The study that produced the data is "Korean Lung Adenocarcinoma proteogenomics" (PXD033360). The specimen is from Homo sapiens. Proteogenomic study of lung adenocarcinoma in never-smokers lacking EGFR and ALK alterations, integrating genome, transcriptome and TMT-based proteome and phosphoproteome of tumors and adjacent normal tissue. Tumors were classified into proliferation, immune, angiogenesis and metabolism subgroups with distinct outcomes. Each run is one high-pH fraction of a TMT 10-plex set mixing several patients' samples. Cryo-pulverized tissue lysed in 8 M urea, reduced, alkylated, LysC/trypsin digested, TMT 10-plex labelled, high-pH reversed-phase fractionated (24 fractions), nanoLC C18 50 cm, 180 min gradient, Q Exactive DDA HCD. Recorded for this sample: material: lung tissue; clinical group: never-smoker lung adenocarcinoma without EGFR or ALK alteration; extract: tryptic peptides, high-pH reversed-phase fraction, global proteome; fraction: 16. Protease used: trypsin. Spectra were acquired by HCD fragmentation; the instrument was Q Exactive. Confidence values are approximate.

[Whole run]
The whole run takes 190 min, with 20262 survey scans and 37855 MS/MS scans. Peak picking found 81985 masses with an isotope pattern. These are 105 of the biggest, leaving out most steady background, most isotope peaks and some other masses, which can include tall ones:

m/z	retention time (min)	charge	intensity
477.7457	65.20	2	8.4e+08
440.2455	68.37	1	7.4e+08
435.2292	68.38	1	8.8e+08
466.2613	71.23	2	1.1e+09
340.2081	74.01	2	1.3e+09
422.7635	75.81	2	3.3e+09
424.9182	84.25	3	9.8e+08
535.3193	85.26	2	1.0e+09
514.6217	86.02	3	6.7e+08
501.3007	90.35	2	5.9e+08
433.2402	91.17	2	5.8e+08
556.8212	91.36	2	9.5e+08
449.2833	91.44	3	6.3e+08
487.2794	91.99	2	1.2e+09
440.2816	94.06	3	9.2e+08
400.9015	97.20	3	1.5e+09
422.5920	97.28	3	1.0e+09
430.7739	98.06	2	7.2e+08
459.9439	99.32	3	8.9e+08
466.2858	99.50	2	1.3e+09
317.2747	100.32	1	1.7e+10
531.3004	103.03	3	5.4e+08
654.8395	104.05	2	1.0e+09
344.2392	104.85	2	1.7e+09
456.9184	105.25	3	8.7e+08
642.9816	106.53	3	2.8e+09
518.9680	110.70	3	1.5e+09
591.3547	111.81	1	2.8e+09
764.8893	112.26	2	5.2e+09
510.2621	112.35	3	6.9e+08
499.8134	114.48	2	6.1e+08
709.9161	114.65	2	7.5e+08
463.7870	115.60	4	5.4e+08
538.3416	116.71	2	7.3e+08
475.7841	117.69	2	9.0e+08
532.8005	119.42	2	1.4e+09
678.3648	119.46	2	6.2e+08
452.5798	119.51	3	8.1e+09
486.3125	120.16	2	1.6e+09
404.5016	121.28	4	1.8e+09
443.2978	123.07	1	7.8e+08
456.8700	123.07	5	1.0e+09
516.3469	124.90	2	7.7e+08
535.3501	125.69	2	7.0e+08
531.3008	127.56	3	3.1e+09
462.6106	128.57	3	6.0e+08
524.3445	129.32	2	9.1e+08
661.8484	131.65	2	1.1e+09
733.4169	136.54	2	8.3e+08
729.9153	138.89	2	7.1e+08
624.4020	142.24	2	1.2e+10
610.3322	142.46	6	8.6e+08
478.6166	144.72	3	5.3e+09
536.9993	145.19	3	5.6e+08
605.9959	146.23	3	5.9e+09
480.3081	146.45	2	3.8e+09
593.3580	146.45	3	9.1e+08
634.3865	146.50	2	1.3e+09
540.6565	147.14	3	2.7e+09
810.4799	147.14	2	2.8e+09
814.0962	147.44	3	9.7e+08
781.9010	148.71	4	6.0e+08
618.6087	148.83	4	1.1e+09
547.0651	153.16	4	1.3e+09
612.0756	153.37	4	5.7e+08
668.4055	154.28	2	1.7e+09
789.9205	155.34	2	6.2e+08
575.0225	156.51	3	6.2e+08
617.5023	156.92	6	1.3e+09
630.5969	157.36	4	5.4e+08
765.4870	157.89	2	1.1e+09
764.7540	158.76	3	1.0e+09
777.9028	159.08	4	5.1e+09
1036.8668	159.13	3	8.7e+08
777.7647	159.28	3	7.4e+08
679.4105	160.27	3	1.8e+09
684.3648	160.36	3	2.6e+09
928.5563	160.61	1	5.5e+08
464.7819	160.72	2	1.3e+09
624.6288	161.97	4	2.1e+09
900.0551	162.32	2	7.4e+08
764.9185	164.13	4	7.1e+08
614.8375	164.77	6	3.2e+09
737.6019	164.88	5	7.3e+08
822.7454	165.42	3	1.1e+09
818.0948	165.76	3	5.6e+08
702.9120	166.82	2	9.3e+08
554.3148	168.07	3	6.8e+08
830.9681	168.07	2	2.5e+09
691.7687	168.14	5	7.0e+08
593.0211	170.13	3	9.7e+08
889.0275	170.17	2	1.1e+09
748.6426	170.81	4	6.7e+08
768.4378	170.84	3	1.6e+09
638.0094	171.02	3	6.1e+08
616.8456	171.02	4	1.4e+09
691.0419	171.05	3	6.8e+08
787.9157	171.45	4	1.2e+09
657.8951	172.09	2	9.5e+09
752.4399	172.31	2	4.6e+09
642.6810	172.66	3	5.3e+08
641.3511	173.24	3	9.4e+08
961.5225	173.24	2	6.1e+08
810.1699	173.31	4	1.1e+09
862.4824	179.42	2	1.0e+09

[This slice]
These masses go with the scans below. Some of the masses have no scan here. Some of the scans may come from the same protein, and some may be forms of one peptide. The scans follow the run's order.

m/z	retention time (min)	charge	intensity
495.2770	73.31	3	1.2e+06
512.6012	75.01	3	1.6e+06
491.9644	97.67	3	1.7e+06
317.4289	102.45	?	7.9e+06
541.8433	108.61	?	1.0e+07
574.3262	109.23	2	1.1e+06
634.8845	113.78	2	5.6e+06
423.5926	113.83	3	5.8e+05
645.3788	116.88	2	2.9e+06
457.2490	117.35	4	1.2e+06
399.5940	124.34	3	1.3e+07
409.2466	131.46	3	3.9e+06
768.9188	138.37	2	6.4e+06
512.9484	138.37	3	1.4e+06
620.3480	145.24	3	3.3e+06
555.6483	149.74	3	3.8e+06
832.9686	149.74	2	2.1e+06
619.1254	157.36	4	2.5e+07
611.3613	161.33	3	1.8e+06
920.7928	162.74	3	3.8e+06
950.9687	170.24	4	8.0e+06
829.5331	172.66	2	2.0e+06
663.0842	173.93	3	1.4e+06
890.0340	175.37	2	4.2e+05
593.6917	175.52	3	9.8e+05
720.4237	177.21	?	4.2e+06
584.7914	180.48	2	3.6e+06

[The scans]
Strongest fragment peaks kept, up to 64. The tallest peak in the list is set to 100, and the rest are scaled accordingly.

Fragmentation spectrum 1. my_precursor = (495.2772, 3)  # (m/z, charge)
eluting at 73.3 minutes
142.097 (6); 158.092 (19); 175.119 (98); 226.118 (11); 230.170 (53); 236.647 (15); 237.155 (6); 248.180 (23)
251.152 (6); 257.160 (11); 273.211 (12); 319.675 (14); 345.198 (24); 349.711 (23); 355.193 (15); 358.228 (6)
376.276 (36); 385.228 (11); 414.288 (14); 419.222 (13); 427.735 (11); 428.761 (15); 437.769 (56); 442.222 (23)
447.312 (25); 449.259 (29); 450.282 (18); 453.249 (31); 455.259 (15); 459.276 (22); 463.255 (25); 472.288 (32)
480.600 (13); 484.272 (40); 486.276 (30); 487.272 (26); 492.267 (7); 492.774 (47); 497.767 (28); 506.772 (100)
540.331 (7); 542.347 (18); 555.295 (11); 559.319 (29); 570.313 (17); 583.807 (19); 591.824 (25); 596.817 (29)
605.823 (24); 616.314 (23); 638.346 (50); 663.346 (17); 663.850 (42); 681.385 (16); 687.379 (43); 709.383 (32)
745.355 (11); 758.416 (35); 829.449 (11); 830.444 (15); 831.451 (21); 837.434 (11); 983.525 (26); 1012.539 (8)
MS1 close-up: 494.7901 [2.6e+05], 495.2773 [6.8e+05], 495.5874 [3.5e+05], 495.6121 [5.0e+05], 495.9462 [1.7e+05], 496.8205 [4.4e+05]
Rank 1: (tmt)-DRPGAAGASPTVR
Est. probability: 99%
Peak labels: {"506.772": "b9(2+)", "175.119": "y1", "230.170": "tag ion", "638.346": "b4-NH3", "687.379": "y7", "484.272": "b2-NH3", "758.416": "y8", "472.288": "y4", "709.383": "b5-NH3", "596.817": "b11-H2O(2+)", "559.319": "y5", "497.767": "b9-H2O(2+)", "983.525": "y11", "463.255": "b8(2+)", "345.198": "b1", "605.823": "b11(2+)", "158.092": "y1-NH3", "570.313": "y12(2+)", "455.259": "y4-NH3", "355.193": "b5-NH3(2+)", "236.647": "y4(2+)", "319.675": "b4-NH3(2+)", "419.222": "b7-NH3(2+)", "829.449": "y9", "257.160": "y2-NH3", "555.295": "b10(2+)", "837.434": "b7-NH3", "427.735": "b7(2+)", "226.118": "PGA internal", "1012.539": "b9", "492.267": "y11(2+)", "251.152": "b2(2+)"}

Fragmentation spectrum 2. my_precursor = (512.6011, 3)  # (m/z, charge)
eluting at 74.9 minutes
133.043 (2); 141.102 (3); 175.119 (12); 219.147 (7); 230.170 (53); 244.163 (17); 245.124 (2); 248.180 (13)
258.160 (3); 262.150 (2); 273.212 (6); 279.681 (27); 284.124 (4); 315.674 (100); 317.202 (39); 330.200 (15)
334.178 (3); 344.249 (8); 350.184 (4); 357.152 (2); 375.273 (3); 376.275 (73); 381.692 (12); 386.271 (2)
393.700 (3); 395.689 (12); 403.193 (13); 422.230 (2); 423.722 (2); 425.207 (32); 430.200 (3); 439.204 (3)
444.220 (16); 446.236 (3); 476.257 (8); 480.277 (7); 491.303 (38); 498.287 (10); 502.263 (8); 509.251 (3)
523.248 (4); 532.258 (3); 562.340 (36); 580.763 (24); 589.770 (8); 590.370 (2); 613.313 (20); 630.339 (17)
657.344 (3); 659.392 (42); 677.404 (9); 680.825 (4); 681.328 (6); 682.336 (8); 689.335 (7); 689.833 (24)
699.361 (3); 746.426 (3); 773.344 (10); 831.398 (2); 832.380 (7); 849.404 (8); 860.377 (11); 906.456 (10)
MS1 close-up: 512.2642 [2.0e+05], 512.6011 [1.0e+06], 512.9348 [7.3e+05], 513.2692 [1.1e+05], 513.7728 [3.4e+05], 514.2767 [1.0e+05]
Rank 1: (tmt)-REDC(cam)SPADK(tmt)
Est. probability: 99%
Peak labels: {"315.674": "b3(2+)", "376.275": "y1", "230.170": "tag ion", "659.392": "y4", "491.303": "y2", "562.340": "y3", "580.763": "b8(2+)", "613.313": "b3-NH3", "630.339": "b3", "330.200": "y4(2+)", "395.689": "b4(2+)", "860.377": "b5-NH3", "906.456": "y6", "773.344": "b4-NH3", "498.287": "b2-NH3", "523.248": "b7(2+)", "284.124": "PAD internal", "439.204": "b5(2+)", "258.160": "b2(2+)", "746.426": "y5", "430.200": "b5-H2O(2+)", "386.271": "b1", "133.043": "imm(C(cam))"}

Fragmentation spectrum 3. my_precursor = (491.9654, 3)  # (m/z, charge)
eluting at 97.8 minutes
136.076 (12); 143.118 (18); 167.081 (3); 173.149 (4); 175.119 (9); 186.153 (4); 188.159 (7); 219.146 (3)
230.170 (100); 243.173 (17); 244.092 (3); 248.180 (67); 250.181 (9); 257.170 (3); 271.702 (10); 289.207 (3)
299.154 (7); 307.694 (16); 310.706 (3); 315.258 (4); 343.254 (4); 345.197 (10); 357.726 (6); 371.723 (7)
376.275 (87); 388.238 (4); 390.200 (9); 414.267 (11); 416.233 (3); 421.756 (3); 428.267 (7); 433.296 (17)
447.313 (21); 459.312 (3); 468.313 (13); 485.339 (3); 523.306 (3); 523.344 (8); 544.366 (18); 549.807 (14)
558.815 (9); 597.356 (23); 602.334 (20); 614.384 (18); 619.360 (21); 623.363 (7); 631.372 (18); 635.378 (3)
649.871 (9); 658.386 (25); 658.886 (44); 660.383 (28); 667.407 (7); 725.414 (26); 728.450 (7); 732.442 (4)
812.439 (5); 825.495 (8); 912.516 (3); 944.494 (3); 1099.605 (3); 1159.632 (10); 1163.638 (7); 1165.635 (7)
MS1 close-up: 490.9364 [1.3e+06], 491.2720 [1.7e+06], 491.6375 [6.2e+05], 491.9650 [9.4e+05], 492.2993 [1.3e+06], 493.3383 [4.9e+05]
Rank 1: (tmt)-IRDQIQDK(tmt)
Est. probability: 99%
Peak labels: {"230.170": "tag ion", "376.275": "y1", "725.414": "b4-NH3", "597.356": "b3-NH3", "619.360": "y3", "602.334": "y3-NH3", "614.384": "b3", "307.694": "b3(2+)", "549.807": "b7(2+)", "250.181": "b2(2+)", "428.267": "b5(2+)", "371.723": "b4(2+)", "357.726": "y4-H2O(2+)", "732.442": "y4", "343.254": "b1", "315.258": "a1", "421.756": "y5-H2O(2+)"}

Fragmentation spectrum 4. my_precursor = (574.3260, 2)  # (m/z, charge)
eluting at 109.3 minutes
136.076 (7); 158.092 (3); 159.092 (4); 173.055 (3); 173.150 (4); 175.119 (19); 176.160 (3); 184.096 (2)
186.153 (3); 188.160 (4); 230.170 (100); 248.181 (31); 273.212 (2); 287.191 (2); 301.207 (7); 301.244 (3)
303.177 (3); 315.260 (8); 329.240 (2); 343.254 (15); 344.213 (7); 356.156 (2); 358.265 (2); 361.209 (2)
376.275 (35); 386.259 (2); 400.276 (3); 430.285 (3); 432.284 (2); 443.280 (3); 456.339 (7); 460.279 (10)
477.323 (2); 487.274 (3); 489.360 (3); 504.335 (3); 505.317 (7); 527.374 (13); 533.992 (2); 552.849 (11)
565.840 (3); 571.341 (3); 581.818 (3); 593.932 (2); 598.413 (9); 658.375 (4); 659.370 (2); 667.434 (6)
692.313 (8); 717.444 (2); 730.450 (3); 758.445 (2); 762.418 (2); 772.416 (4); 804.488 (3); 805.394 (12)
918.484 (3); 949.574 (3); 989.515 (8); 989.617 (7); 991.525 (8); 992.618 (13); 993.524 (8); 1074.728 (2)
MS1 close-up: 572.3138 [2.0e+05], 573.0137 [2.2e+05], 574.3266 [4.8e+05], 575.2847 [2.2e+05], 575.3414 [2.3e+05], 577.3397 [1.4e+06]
Rank 1: (tmt)-LLAAC(cam)SQR
Est. probability: 99%
Peak labels: {"230.170": "tag ion", "175.119": "y1", "343.254": "b1", "527.374": "b3", "805.394": "y7", "598.413": "b4", "692.313": "y6", "315.260": "a1", "456.339": "b2", "158.092": "y1-NH3", "303.177": "y2", "730.450": "a5", "758.445": "b5"}

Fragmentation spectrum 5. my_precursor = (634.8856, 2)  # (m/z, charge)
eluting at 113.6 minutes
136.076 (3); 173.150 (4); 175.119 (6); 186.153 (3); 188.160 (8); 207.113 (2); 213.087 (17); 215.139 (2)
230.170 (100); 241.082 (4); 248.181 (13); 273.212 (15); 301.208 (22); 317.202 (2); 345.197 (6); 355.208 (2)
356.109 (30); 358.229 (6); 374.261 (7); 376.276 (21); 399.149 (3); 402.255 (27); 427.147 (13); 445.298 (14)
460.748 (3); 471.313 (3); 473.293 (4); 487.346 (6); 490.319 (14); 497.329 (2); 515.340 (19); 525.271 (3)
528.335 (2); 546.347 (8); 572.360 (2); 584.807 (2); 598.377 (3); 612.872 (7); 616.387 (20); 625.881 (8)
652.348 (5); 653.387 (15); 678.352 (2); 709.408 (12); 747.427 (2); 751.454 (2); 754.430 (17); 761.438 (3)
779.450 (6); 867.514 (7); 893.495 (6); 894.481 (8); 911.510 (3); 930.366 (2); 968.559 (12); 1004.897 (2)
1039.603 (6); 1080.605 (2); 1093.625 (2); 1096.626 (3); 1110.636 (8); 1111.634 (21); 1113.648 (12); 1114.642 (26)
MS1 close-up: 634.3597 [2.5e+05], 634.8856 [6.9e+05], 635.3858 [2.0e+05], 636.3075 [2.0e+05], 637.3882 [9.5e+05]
Rank 1: (tmt)-ATLTYNK(tmt)
Est. probability: 99%
Peak labels: {"230.170": "tag ion", "402.255": "b2", "301.208": "b1", "376.276": "y1", "616.387": "b4", "515.340": "b3", "754.430": "y4", "273.212": "a1", "653.387": "y3", "490.319": "y2", "968.559": "y6", "625.881": "precursor-H2O(2+)", "867.514": "y5", "374.261": "a2", "893.495": "b6", "779.450": "b5", "487.346": "a3", "473.293": "y2-NH3", "136.076": "imm(Y)", "761.438": "b5-H2O", "598.377": "b4-H2O", "497.329": "b3-H2O", "751.454": "a5"}

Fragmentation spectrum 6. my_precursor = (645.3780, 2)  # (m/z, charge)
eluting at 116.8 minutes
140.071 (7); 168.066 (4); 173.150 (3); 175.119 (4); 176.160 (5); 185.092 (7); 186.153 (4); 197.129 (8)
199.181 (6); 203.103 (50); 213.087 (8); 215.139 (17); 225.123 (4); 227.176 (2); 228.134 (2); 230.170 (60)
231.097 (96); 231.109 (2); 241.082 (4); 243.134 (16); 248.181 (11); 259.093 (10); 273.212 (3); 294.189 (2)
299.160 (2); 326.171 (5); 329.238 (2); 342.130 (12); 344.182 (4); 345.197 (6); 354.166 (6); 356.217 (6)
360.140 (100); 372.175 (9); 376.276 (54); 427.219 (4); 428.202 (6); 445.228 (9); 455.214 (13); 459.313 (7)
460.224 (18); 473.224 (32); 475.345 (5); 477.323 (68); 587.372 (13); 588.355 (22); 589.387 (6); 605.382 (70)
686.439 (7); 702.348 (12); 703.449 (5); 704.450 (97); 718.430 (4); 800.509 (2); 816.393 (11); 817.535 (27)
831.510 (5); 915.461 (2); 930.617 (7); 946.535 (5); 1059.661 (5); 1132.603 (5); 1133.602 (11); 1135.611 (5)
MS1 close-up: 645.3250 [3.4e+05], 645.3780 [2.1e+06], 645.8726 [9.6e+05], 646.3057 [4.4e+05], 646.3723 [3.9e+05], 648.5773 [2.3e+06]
Rank 1: TEELIVQTK(tmt)
Est. probability: 99%
Peak labels: {"360.140": "b3", "704.450": "y4", "231.097": "b2", "605.382": "y3", "477.323": "y2", "230.170": "tag ion", "376.276": "y1", "203.103": "a2", "473.224": "b4", "817.535": "y5", "588.355": "y3-NH3", "215.139": "EL-CO internal", "243.134": "EL internal", "455.214": "b4-H2O", "587.372": "y3-H2O", "342.130": "b3-H2O", "259.093": "EE internal", "372.175": "EEL internal", "445.228": "a4", "213.087": "b2-H2O", "930.617": "y6", "459.313": "y2-H2O", "686.439": "y4-H2O", "199.181": "LI-CO internal", "354.166": "EEL-H2O internal", "356.217": "ELI internal", "1059.661": "y7", "225.123": "EL-H2O internal", "241.082": "EE-H2O internal", "227.176": "LI internal", "800.509": "y5-NH3", "228.134": "VQ internal"}

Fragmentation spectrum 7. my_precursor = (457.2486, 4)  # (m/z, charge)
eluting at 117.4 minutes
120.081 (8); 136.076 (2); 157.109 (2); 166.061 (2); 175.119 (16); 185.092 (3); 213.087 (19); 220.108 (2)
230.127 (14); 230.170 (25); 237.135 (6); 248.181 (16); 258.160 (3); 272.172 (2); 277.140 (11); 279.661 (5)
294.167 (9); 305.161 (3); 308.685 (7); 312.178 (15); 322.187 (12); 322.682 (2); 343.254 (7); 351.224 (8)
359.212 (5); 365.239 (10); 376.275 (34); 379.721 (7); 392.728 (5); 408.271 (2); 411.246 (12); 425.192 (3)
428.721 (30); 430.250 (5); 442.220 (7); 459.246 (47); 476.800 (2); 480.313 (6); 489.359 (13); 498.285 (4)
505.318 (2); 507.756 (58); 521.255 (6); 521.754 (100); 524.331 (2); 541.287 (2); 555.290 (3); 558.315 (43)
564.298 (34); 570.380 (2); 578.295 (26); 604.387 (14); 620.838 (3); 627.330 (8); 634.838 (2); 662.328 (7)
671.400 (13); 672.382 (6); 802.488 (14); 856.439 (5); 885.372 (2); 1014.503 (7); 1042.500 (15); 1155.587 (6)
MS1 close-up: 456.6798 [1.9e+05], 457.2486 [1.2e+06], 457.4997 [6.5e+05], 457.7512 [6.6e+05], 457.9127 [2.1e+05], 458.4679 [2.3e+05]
Rank 1: (tmt)-EREPDGELLVHRF
Est. probability: 99%
Peak labels: {"521.754": "b7(2+)", "459.246": "y3", "558.315": "y4", "428.721": "b5(2+)", "578.295": "b8(2+)", "230.170": "tag ion", "213.087": "PD internal", "1042.500": "b7", "230.127": "y3(2+)", "671.400": "y5", "322.187": "y2", "294.167": "HR internal", "627.330": "b3-NH3", "120.081": "imm(F)", "442.220": "y3-NH3", "1014.503": "a7", "237.135": "VH internal", "1155.587": "b8", "359.212": "b1", "279.661": "y4(2+)", "856.439": "b5", "498.285": "b2-NH3", "185.092": "PD-CO internal", "305.161": "y2-NH3", "258.160": "b2(2+)", "634.838": "b9(2+)", "322.682": "b3(2+)", "541.287": "y4-NH3"}

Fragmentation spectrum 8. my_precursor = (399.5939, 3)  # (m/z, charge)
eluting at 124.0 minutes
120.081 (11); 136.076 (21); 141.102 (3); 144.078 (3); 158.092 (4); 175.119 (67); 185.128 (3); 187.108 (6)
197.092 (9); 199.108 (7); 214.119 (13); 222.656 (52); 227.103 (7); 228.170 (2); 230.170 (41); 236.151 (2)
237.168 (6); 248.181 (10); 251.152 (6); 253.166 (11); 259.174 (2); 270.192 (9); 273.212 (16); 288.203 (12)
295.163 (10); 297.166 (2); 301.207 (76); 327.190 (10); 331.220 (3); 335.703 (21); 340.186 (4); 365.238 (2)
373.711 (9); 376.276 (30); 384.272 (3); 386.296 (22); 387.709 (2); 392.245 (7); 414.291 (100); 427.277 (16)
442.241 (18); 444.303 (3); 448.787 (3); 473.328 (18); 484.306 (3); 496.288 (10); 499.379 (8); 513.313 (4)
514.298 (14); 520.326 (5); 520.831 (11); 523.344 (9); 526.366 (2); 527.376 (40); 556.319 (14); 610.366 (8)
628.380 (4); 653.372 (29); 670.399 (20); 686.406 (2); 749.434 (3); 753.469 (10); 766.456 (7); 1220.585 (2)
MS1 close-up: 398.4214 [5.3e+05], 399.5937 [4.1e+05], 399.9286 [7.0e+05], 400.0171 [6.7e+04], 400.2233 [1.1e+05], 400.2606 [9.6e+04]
Rank 1: (tmt)-ALLPELRR
Est. probability: 99%
Peak labels: {"414.291": "b2", "301.207": "b1", "175.119": "y1", "222.656": "y3(2+)", "230.170": "tag ion", "527.376": "b3", "653.372": "y5-NH3", "386.296": "a2", "335.703": "y5(2+)", "670.399": "y5", "427.277": "y3-NH3", "273.212": "a1", "556.319": "y4-NH3", "753.469": "b5", "496.288": "PELR internal", "327.190": "y5-NH3(2+)", "270.192": "LR internal", "499.379": "a3", "227.103": "PE internal", "766.456": "y6-NH3", "392.245": "y6(2+)", "199.108": "PE-CO internal", "158.092": "y1-NH3", "340.186": "LPE internal", "448.787": "y7(2+)", "444.303": "y3", "331.220": "y2"}

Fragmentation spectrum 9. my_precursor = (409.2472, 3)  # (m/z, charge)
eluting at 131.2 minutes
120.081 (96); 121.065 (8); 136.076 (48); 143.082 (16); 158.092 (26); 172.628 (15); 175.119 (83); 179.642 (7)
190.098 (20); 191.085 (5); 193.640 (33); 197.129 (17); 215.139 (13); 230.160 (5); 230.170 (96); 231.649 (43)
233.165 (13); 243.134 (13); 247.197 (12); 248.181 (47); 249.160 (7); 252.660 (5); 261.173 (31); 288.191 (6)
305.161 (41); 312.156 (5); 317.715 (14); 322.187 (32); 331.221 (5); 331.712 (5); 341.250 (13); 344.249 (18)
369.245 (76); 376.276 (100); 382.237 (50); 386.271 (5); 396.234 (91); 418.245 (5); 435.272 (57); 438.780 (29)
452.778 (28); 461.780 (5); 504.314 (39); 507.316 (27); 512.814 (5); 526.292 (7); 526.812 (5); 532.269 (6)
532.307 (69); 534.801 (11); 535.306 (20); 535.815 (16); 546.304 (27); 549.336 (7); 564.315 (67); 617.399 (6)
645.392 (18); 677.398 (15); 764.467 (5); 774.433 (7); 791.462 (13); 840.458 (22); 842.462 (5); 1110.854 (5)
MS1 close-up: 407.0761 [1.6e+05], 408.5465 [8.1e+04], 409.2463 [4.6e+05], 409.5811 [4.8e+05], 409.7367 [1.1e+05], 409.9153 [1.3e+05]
Rank 1: (tmt)-RYIEIFR
Est. probability: 65%
Lower-ranked matches: (tmt)-RYIELFR (35%)
Mass alone cannot separate the I and L versions.
Peak labels for the first candidate: {"120.081": "imm(F)", "230.170": "tag ion", "396.234": "b4(2+)", "175.119": "y1", "532.307": "b2-NH3", "564.315": "y4", "435.272": "y3", "136.076": "imm(Y)", "305.161": "y2-NH3", "193.640": "b1(2+)", "322.187": "y2", "452.778": "b5(2+)", "546.304": "y4-H2O", "158.092": "y1-NH3", "840.458": "y6", "645.392": "b3-NH3", "677.398": "y5", "791.462": "b4", "215.139": "IE-CO internal", "243.134": "IE internal", "774.433": "b4-NH3", "549.336": "b2", "331.712": "b3(2+)", "386.271": "b1", "418.245": "y3-NH3"}

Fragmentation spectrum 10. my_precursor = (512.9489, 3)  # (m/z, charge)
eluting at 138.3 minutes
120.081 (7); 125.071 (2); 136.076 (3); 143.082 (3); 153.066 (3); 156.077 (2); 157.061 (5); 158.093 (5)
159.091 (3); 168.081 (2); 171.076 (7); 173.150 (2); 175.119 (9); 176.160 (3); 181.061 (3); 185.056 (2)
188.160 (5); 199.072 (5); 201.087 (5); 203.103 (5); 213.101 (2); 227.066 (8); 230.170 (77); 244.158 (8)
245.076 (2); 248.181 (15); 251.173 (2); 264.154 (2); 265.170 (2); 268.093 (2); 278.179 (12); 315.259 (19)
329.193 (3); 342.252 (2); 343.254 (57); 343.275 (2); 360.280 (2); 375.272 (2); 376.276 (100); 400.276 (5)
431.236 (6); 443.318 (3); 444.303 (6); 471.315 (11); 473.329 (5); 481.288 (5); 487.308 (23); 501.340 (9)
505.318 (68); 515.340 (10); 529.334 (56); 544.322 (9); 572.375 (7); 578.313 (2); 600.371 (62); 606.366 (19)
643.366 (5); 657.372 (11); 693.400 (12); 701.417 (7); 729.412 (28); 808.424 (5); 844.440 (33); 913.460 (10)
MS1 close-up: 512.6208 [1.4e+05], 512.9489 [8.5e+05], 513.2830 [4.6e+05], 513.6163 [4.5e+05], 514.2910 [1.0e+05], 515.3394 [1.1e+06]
Rank 1: (tmt)-LWAEDSTEK(tmt)
Est. probability: 99%
Peak labels: {"376.276": "y1", "230.170": "tag ion", "505.318": "y2", "600.371": "b3", "343.254": "b1", "529.334": "b2", "844.440": "b5", "729.412": "b4", "487.308": "y2-H2O", "315.259": "a1", "606.366": "y3", "693.400": "y4", "913.460": "b6-H2O", "501.340": "a2", "227.066": "ED-H2O internal", "244.158": "y2-H2O(2+)", "572.375": "a3", "701.417": "a4", "201.087": "AE internal", "808.424": "y5", "159.091": "imm(W)", "245.076": "ED internal"}

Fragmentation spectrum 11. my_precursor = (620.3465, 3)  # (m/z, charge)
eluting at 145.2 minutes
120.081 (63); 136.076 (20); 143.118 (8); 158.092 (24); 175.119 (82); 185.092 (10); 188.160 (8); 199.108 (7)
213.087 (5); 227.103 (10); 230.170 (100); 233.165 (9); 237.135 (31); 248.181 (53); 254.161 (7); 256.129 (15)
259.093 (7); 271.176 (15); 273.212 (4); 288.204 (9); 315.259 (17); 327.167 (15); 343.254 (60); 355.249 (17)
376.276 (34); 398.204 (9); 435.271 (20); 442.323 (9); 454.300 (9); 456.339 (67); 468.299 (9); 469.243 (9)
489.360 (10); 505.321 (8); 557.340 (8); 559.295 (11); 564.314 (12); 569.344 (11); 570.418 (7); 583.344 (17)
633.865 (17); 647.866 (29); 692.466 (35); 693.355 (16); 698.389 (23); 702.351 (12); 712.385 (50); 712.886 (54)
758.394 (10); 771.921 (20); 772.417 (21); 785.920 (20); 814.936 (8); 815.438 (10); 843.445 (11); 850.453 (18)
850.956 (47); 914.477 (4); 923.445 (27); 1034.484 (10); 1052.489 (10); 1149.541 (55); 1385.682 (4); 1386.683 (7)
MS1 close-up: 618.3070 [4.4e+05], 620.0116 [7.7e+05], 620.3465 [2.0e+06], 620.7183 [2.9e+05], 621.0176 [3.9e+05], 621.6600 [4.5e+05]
Rank 1: (tmt)-LLPRPETEEEFLR isolated at M+1
Est. probability: 99%
Peak labels: {"230.170": "tag ion", "175.119": "y1", "456.339": "b2", "120.081": "imm(F)", "343.254": "b1", "1149.541": "y9", "712.886": "b10(2+)+i", "712.385": "b10(2+)", "692.466": "b4-NH3", "647.866": "b9(2+)", "923.445": "y7", "158.092": "y1-NH3", "435.271": "y3", "785.920": "b11(2+)", "315.259": "a1", "355.249": "b4(2+)", "583.344": "b8(2+)", "693.355": "y5", "271.176": "y2-NH3", "564.314": "y4", "758.394": "y12(2+)", "1052.489": "y8", "227.103": "PE internal", "1034.484": "y8-H2O", "288.204": "y2", "468.299": "b6(2+)", "199.108": "PE-CO internal", "259.093": "EE internal", "254.161": "PR internal", "1386.683": "y11-NH3+i", "1385.682": "y11-NH3"}

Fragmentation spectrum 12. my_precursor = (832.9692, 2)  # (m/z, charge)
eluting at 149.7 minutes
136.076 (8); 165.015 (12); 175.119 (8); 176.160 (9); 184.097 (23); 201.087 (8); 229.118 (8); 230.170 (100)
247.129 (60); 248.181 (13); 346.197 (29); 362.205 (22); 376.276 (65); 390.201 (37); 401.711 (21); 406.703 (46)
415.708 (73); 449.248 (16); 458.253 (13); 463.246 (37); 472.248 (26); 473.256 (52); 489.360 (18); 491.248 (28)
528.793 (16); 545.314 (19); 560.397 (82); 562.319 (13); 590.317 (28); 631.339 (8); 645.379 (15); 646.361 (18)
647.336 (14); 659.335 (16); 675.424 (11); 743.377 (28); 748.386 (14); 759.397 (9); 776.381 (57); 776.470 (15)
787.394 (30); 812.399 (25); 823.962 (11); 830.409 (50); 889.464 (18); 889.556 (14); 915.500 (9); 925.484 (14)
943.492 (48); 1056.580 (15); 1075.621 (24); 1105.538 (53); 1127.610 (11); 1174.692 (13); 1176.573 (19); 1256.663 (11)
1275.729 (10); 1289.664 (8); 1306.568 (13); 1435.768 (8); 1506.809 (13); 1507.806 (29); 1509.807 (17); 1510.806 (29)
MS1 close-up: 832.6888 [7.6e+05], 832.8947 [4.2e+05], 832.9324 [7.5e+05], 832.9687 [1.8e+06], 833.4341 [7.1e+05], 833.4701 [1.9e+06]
Rank 1: (tmt)-C(cam)TVGEITDALK(tmt)
Est. probability: 99%
Peak labels: {"230.170": "tag ion", "560.397": "y3", "376.276": "y1", "776.381": "b5", "1105.538": "b8", "390.201": "b1", "590.317": "b3", "491.248": "b2", "1075.621": "y8", "362.205": "a1", "1176.573": "b9", "889.464": "b6", "489.360": "y2", "776.470": "y5", "647.336": "b4", "748.386": "a5", "889.556": "y6", "1174.692": "y9", "562.319": "a3", "675.424": "y4", "823.962": "precursor-H2O(2+)", "1275.729": "y10", "1289.664": "b10"}

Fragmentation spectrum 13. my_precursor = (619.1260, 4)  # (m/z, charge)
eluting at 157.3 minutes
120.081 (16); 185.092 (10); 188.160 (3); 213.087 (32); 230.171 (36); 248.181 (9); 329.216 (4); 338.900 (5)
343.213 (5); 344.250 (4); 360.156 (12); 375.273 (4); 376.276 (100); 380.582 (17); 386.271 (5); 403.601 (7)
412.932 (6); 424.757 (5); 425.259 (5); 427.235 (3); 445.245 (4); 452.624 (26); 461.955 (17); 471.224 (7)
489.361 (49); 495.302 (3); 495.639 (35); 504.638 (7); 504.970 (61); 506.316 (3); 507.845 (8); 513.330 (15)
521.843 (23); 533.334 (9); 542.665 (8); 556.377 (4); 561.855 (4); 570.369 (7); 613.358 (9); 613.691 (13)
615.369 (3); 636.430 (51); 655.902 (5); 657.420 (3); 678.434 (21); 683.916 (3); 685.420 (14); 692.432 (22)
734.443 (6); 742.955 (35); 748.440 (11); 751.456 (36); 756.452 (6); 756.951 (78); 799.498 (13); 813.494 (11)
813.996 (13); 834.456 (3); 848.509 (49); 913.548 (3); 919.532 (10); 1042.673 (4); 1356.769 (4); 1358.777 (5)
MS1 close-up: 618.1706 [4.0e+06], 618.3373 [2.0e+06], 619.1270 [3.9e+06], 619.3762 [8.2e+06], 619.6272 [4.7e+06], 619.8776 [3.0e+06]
Rank 1: (tmt)-RGIEK(tmt)PPFELPDFIK(tmt)
Est. probability: 99%
Peak labels: {"376.276": "y1", "756.951": "b9(2+)", "504.970": "b9(3+)", "636.430": "y3", "848.509": "y5", "489.361": "y2", "751.456": "y4", "230.171": "tag ion", "213.087": "PD internal", "521.843": "b5(2+)", "692.432": "b8(2+)", "461.955": "b8(3+)", "380.582": "b6(3+)", "120.081": "imm(F)", "513.330": "b5-NH3(2+)", "685.420": "b4", "813.996": "b10(2+)+i", "613.691": "b12(3+)+i", "360.156": "PDF internal", "813.494": "b10(2+)", "748.440": "b9-NH3(2+)", "919.532": "b12(2+)", "185.092": "PD-CO internal", "613.358": "b12(3+)", "542.665": "b10(3+)", "471.224": "PPFE internal", "570.369": "b6(2+)", "412.932": "b7(3+)", "425.259": "y5(2+)+i", "343.213": "b4(2+)", "424.757": "y5(2+)", "386.271": "b1", "561.855": "b6-NH3(2+)", "1042.673": "b5", "556.377": "b3", "657.420": "a4", "683.916": "b8-NH3(2+)"}

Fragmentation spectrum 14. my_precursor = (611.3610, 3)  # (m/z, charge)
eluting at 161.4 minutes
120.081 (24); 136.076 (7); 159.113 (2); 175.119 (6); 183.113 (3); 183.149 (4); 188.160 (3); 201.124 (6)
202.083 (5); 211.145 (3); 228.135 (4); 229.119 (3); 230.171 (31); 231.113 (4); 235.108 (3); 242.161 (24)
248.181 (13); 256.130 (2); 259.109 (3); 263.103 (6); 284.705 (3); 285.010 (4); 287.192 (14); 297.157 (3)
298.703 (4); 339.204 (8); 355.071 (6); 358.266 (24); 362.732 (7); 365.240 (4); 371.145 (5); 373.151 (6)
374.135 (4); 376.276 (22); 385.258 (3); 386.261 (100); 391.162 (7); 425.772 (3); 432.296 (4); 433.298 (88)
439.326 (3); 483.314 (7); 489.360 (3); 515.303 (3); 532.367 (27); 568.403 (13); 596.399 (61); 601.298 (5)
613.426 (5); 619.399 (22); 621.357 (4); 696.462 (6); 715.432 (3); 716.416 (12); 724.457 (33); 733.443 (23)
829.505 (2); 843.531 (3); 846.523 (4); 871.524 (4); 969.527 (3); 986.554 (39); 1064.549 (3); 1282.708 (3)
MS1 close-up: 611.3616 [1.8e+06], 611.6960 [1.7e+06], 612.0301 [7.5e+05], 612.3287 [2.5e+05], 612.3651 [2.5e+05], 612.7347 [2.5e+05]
Rank 1: (tmt)-GVPLQFDINSVGK(tmt)
Est. probability: 99%
Peak labels: {"386.261": "b2", "433.298": "y2", "596.399": "b4", "986.554": "b7", "724.457": "b5", "230.171": "tag ion", "532.367": "y3", "358.266": "a2", "120.081": "imm(F)", "733.443": "y5", "376.276": "y1", "619.399": "y4", "287.192": "b1", "568.403": "a4", "716.416": "y5-NH3", "339.204": "PLQ internal", "391.162": "QFD internal", "483.314": "b3", "201.124": "DI-CO internal", "696.462": "a5", "263.103": "FD internal", "601.298": "PLQFD internal", "202.083": "NS internal", "871.524": "b6", "183.149": "PL-CO internal", "846.523": "y6", "228.135": "IN internal", "715.432": "y5-H2O", "211.145": "PL internal", "843.531": "a6", "229.119": "DI internal", "969.527": "b7-NH3", "235.108": "FD-CO internal", "1282.708": "b10-H2O", "829.505": "y6-NH3"}

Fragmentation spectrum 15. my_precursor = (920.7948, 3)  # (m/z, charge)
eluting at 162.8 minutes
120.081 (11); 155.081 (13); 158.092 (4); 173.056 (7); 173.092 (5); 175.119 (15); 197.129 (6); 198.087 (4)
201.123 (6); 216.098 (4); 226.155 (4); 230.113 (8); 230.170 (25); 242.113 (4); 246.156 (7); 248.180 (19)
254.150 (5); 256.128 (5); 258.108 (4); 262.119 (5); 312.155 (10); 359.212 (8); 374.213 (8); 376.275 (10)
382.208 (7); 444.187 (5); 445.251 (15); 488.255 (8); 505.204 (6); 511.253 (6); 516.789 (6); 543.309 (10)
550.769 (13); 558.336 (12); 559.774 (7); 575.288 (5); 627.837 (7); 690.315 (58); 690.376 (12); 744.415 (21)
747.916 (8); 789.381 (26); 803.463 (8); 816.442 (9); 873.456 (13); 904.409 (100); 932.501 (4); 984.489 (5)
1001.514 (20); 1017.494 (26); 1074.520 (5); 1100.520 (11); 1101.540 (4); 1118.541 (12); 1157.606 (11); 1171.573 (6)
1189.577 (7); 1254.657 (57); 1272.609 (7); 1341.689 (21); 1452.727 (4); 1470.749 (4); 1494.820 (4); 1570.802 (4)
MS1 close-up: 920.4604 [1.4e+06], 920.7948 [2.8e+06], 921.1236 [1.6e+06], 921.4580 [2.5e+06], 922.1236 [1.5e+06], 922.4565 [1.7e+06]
Rank 1: (tmt)-EESDVDLTATQSPGVQEWLAQAR isolated at M+1
Est. probability: 99%
Peak labels: {"904.409": "b6", "690.315": "b4", "1254.657": "y11", "789.381": "b5", "1017.494": "b7", "230.170": "tag ion", "1341.689": "y12", "744.415": "y6", "1001.514": "y8", "175.119": "y1", "445.251": "y4", "155.081": "PG internal", "873.456": "y7", "1118.541": "b8", "558.336": "y5", "1157.606": "y10", "488.255": "b2", "374.213": "y3", "359.212": "b1", "230.113": "TQ internal", "246.156": "y2", "1189.577": "b9", "382.208": "PGVQ internal", "627.837": "y11(2+)", "1272.609": "b10-H2O", "511.253": "PGVQE internal", "1171.573": "b9-H2O", "254.150": "PGV internal", "984.489": "y8-NH3", "444.187": "QEW internal", "173.092": "TA internal", "575.288": "b3", "158.092": "y1-NH3", "242.113": "SPG internal", "216.098": "QS internal", "1570.802": "y14", "1452.727": "y13-NH3", "198.087": "QS-H2O internal", "258.108": "QE internal"}

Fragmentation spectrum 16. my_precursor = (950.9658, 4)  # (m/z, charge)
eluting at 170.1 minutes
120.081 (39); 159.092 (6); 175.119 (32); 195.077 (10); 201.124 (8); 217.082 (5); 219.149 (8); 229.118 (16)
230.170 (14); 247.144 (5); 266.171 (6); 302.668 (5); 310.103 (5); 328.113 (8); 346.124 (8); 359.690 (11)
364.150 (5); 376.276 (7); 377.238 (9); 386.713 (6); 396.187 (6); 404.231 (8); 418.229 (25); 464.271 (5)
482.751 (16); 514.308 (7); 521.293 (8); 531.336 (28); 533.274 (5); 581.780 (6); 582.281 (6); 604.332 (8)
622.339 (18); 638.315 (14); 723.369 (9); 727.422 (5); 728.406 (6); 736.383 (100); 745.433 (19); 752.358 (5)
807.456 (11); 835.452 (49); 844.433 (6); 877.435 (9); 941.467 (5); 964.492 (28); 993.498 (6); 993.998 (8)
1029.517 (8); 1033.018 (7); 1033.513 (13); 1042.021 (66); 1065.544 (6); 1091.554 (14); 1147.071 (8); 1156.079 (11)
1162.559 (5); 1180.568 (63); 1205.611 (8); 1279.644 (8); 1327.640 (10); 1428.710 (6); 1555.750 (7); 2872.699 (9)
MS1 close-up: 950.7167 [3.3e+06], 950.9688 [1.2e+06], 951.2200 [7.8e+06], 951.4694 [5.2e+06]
Rank 1: (tmt)-FSGTNVETDFVEVPSQM(ox)LENWVWDVDSLRR
Est. probability: 99%
Peak labels: {"736.383": "b5", "1180.568": "b9", "835.452": "b6", "120.081": "imm(F)", "175.119": "y1", "531.336": "y4", "964.492": "b7", "745.433": "y6", "622.339": "b4", "229.118": "VE internal", "230.170": "tag ion", "807.456": "a6", "1327.640": "b10", "723.369": "y11(2+)", "377.238": "b1", "328.113": "ETD-H2O internal", "604.332": "b4-H2O", "1029.517": "y8-NH3", "346.124": "ETD internal", "219.149": "FV-CO internal", "521.293": "b3", "201.124": "SL internal", "514.308": "y4-NH3", "1555.750": "b12", "728.406": "y6-NH3", "1065.544": "b8", "844.433": "y13(2+)", "1428.710": "y11-NH3", "159.092": "imm(W)", "266.171": "y4(2+)", "364.150": "TDF internal", "1162.559": "b9-H2O", "727.422": "y6-H2O", "217.082": "TD internal", "464.271": "b2", "247.144": "FV internal"}

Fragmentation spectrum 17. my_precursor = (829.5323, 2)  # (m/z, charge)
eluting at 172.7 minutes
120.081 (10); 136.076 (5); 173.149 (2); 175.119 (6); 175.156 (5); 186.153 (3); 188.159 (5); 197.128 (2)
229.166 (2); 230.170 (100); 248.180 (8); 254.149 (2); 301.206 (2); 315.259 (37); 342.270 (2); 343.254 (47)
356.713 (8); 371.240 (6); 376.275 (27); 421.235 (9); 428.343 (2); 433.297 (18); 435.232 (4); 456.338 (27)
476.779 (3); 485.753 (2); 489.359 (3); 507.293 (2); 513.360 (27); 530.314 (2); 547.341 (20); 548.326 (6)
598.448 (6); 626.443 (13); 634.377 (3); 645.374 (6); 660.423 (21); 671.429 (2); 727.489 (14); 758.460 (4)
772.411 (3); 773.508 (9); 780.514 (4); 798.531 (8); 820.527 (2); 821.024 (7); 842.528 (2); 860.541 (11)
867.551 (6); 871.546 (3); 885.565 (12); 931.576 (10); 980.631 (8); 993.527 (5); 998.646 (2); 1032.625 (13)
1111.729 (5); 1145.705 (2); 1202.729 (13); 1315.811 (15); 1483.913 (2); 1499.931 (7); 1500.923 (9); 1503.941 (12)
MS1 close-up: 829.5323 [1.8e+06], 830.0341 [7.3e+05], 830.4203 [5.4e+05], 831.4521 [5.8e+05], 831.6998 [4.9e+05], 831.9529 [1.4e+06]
Rank 1: (tmt)-ILGLTASILNGK(tmt)
Est. probability: 99%
Peak labels: {"230.170": "tag ion", "343.254": "b1", "315.259": "a1", "376.275": "y1", "456.338": "b2", "513.360": "b3", "660.423": "y4", "547.341": "y3", "433.297": "y2", "1315.811": "y11", "727.489": "b5", "626.443": "b4", "1032.625": "y8", "1202.729": "y10", "885.565": "b7", "860.541": "y6", "931.576": "y7", "773.508": "y5", "980.631": "b8-H2O", "798.531": "b6", "821.024": "precursor-NH3(2+)", "598.448": "a4", "867.551": "b7-H2O", "1111.729": "b9", "780.514": "b6-H2O", "998.646": "b8", "530.314": "y3-NH3", "1145.705": "y9", "842.528": "y6-H2O", "428.343": "a2", "820.527": "precursor-H2O(2+)"}

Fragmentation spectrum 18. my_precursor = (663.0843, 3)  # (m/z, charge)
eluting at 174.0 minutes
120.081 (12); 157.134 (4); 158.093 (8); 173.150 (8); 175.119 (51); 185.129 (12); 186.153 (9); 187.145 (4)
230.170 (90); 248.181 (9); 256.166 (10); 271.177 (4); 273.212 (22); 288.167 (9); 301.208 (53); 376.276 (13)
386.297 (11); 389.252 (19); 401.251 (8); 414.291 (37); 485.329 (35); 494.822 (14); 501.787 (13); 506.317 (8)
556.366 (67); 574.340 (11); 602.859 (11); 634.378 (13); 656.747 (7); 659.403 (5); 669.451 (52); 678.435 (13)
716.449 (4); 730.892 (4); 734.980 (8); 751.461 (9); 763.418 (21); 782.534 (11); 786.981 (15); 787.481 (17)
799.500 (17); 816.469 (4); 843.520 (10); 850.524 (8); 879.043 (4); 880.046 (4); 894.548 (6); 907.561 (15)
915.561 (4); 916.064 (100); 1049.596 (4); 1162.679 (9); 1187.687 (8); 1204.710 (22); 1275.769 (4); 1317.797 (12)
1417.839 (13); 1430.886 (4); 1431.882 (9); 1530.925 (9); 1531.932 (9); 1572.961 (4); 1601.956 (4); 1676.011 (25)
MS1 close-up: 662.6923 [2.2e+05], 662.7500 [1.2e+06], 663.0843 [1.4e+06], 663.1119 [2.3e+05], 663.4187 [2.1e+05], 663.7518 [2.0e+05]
Rank 1: (tmt)-AIAALISEK(tmt)LETLR isolated at M+1
Est. probability: 99%
Peak labels: {"230.170": "tag ion", "556.366": "b4", "301.208": "b1", "669.451": "b5", "175.119": "y1", "414.291": "b2", "485.329": "b3", "1204.710": "y8", "273.212": "a1", "389.252": "y3", "799.500": "b11(2+)", "787.481": "y12(2+)+i", "786.981": "y12(2+)", "494.822": "y6(2+)", "678.435": "b9(2+)", "1317.797": "y9", "185.129": "IA internal", "386.297": "a2", "574.340": "SEK(tmt) internal", "602.859": "y8(2+)", "782.534": "b6", "256.166": "IAA internal", "843.520": "y13(2+)", "751.461": "y11(2+)", "1431.882": "y10+i", "734.980": "b10(2+)", "1187.687": "y8-NH3", "158.093": "y1-NH3", "656.747": "precursor-H2O(3+)", "659.403": "y9(2+)", "1572.961": "y12", "157.134": "IA-CO internal", "271.177": "y2-NH3", "1430.886": "y10"}

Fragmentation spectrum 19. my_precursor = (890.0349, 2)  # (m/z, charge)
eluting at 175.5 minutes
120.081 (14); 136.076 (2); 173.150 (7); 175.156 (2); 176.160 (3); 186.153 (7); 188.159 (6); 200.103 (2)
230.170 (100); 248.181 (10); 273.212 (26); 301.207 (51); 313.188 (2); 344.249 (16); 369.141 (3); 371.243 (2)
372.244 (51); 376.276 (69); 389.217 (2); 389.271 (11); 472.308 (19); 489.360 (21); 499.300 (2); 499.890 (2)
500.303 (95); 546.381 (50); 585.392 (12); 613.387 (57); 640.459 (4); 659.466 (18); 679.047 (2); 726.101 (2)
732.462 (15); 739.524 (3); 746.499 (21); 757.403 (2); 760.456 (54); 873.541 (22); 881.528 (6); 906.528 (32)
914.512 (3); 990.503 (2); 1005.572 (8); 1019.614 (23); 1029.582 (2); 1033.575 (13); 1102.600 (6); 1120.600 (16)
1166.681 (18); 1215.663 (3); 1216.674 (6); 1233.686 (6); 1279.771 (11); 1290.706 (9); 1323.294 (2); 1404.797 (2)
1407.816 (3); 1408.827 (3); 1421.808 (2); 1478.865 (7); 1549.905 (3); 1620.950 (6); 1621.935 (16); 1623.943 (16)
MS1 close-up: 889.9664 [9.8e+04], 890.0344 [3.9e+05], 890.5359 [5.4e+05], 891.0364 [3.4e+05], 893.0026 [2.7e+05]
Rank 1: (tmt)-AAQLFLC(cam)SLGLK(tmt)
Est. probability: 99%
Peak labels: {"230.170": "tag ion", "500.303": "b3", "376.276": "y1", "613.387": "b4", "760.456": "b5", "301.207": "b1", "372.244": "b2", "546.381": "y3", "906.528": "y6", "273.212": "a1", "1019.614": "y7", "873.541": "b6", "489.360": "y2", "746.499": "y5", "472.308": "a3", "659.466": "y4", "1166.681": "y8", "1120.600": "b8", "344.249": "a2", "732.462": "a5", "120.081": "imm(F)", "1033.575": "b7", "585.392": "a4", "1279.771": "y9", "1290.706": "b10", "1005.572": "a7", "1478.865": "y11", "1233.686": "b9", "881.528": "precursor-NH3(2+)", "1102.600": "b8-H2O", "1408.827": "y10+i", "1407.816": "y10", "313.188": "AQL internal", "389.217": "QLF internal", "200.103": "AQ internal"}

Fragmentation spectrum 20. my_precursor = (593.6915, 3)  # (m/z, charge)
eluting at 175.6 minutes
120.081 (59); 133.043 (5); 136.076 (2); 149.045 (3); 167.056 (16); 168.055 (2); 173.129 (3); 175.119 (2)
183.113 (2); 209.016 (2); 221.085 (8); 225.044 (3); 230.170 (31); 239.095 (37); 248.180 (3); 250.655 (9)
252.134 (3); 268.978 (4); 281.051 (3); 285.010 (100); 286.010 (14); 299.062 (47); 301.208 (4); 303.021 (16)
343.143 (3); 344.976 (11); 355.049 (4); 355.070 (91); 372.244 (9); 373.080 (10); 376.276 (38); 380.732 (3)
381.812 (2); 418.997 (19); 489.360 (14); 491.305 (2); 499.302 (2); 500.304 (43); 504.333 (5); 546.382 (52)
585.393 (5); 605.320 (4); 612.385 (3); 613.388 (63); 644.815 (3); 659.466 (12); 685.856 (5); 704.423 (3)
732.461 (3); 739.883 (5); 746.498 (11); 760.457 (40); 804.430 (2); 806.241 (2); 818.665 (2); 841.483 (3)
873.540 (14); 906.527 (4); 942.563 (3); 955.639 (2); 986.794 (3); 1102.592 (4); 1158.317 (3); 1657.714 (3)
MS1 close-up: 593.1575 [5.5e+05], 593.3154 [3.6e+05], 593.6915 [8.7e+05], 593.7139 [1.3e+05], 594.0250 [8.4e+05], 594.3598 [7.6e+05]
The same neutral mass as scan 19, at another charge and at about the same time. Shared peaks include scan 19's b5, b6, y1, y2, y3, y4, y5 and y6.
Rank 1: (tmt)-AAQLFLC(cam)SLGLK(tmt)
Est. probability: 99%
Peak labels: {"613.388": "b4", "120.081": "imm(F)", "546.382": "y3", "500.304": "b3", "760.457": "b5", "376.276": "y1", "230.170": "tag ion", "489.360": "y2", "873.540": "b6", "659.466": "y4", "746.498": "y5", "372.244": "b2", "133.043": "imm(C(cam))", "585.393": "a4", "1102.592": "b8-H2O", "906.527": "y6", "301.208": "b1", "704.423": "y10(2+)", "732.461": "a5"}

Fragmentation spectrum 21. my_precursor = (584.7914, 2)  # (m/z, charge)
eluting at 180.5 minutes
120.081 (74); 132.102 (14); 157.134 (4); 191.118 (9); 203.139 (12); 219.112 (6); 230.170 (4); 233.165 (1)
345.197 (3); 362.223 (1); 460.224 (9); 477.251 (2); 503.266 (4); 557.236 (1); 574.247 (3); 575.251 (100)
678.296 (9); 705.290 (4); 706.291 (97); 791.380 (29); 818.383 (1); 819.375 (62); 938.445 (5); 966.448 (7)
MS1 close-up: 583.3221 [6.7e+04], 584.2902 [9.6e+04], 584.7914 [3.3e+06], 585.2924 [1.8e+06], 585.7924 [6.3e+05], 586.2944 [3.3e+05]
Rank 1: (tmt)-DDDMLFAL
Est. probability: 99%
Peak labels: {"575.251": "b3", "706.291": "b4", "120.081": "imm(F)", "819.375": "b5", "791.380": "a5", "132.102": "y1", "203.139": "y2", "460.224": "b2", "191.118": "FA-CO internal", "678.296": "a4", "966.448": "b6", "219.112": "FA internal", "938.445": "a6", "230.170": "tag ion", "345.197": "b1", "557.236": "b3-H2O"}

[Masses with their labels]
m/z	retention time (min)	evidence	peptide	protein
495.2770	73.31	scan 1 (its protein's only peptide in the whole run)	(tmt)-DRPGAAGASPTVR	RGL3 (rests on one peptide)
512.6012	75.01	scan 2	(tmt)-REDC(cam)SPADK(tmt)	CMBL
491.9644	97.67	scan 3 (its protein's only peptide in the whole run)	(tmt)-IRDQIQDK(tmt)	SYNE1 (rests on one peptide)
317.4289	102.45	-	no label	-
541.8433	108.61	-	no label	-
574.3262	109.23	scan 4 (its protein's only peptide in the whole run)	(tmt)-LLAAC(cam)SQR	RTKN (rests on one peptide)
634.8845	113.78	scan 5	(tmt)-ATLTYNK(tmt)	FYTTD1
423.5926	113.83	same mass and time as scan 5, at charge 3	(tmt)-ATLTYNK(tmt)	FYTTD1
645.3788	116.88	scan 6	TEELIVQTK(tmt)	NLN
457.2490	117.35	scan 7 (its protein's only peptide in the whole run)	(tmt)-EREPDGELLVHRF	OTUD7B (rests on one peptide)
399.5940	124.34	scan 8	(tmt)-ALLPELRR	DNAJC10
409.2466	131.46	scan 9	(tmt)-RYIEIFR (I or L uncertain)	HNRNPH3 (or a close relative)
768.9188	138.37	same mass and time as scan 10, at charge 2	(tmt)-LWAEDSTEK(tmt)	PPP1R12A
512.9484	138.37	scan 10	(tmt)-LWAEDSTEK(tmt)	PPP1R12A
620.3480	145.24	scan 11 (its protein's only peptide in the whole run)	(tmt)-LLPRPETEEEFLR isolated at M+1	CARD11 (rests on one peptide)
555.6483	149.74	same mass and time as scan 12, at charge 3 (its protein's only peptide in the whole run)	(tmt)-C(cam)TVGEITDALK(tmt)	MMUT (rests on one peptide)
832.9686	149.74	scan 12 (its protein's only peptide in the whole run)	(tmt)-C(cam)TVGEITDALK(tmt)	MMUT (rests on one peptide)
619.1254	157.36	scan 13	(tmt)-RGIEK(tmt)PPFELPDFIK(tmt)	SF3B2
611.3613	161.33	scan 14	(tmt)-GVPLQFDINSVGK(tmt)	FYTTD1
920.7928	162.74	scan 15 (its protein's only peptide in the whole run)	(tmt)-EESDVDLTATQSPGVQEWLAQAR isolated at M+1	SYNE1 (rests on one peptide)
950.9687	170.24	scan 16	(tmt)-FSGTNVETDFVEVPSQM(ox)LENWVWDVDSLRR	NLN
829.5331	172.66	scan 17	(tmt)-ILGLTASILNGK(tmt)	DICER1
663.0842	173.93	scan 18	(tmt)-AIAALISEK(tmt)LETLR isolated at M+1	DNAJC10
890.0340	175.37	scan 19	(tmt)-AAQLFLC(cam)SLGLK(tmt)	DICER1
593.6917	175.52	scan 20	(tmt)-AAQLFLC(cam)SLGLK(tmt)	DICER1
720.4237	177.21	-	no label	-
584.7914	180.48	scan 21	(tmt)-DDDMLFAL	TOM1

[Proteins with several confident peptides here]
- Scans 3 and 15: 2 peptides of Nesprin-1 (SYNE1, Q8NF91). These scans cover residues 5409-5416 and 6198-6220 of its 8797 residues.
- Scans 5 and 14: 2 peptides of UAP56-interacting factor (FYTTD1, Q96QD9). These scans cover residues 273-285 and 303-309 of its 318 residues.
- Scans 6 and 16: 2 peptides of Neurolysin, mitochondrial (NLN, Q9BYT8). These scans cover residues 61-69 and 515-544 of its 704 residues.
- Scans 8 and 18: 2 peptides of DnaJ homolog subfamily C member 10 (DNAJC10, Q8IXB1). These scans cover residues 485-492 and 770-783 of its 793 residues.
- Scans 17, 19 and 20: 2 peptides of Endoribonuclease Dicer (DICER1, Q9UPY3). These scans cover residues 202-213 and 1578-1589 of its 1922 residues.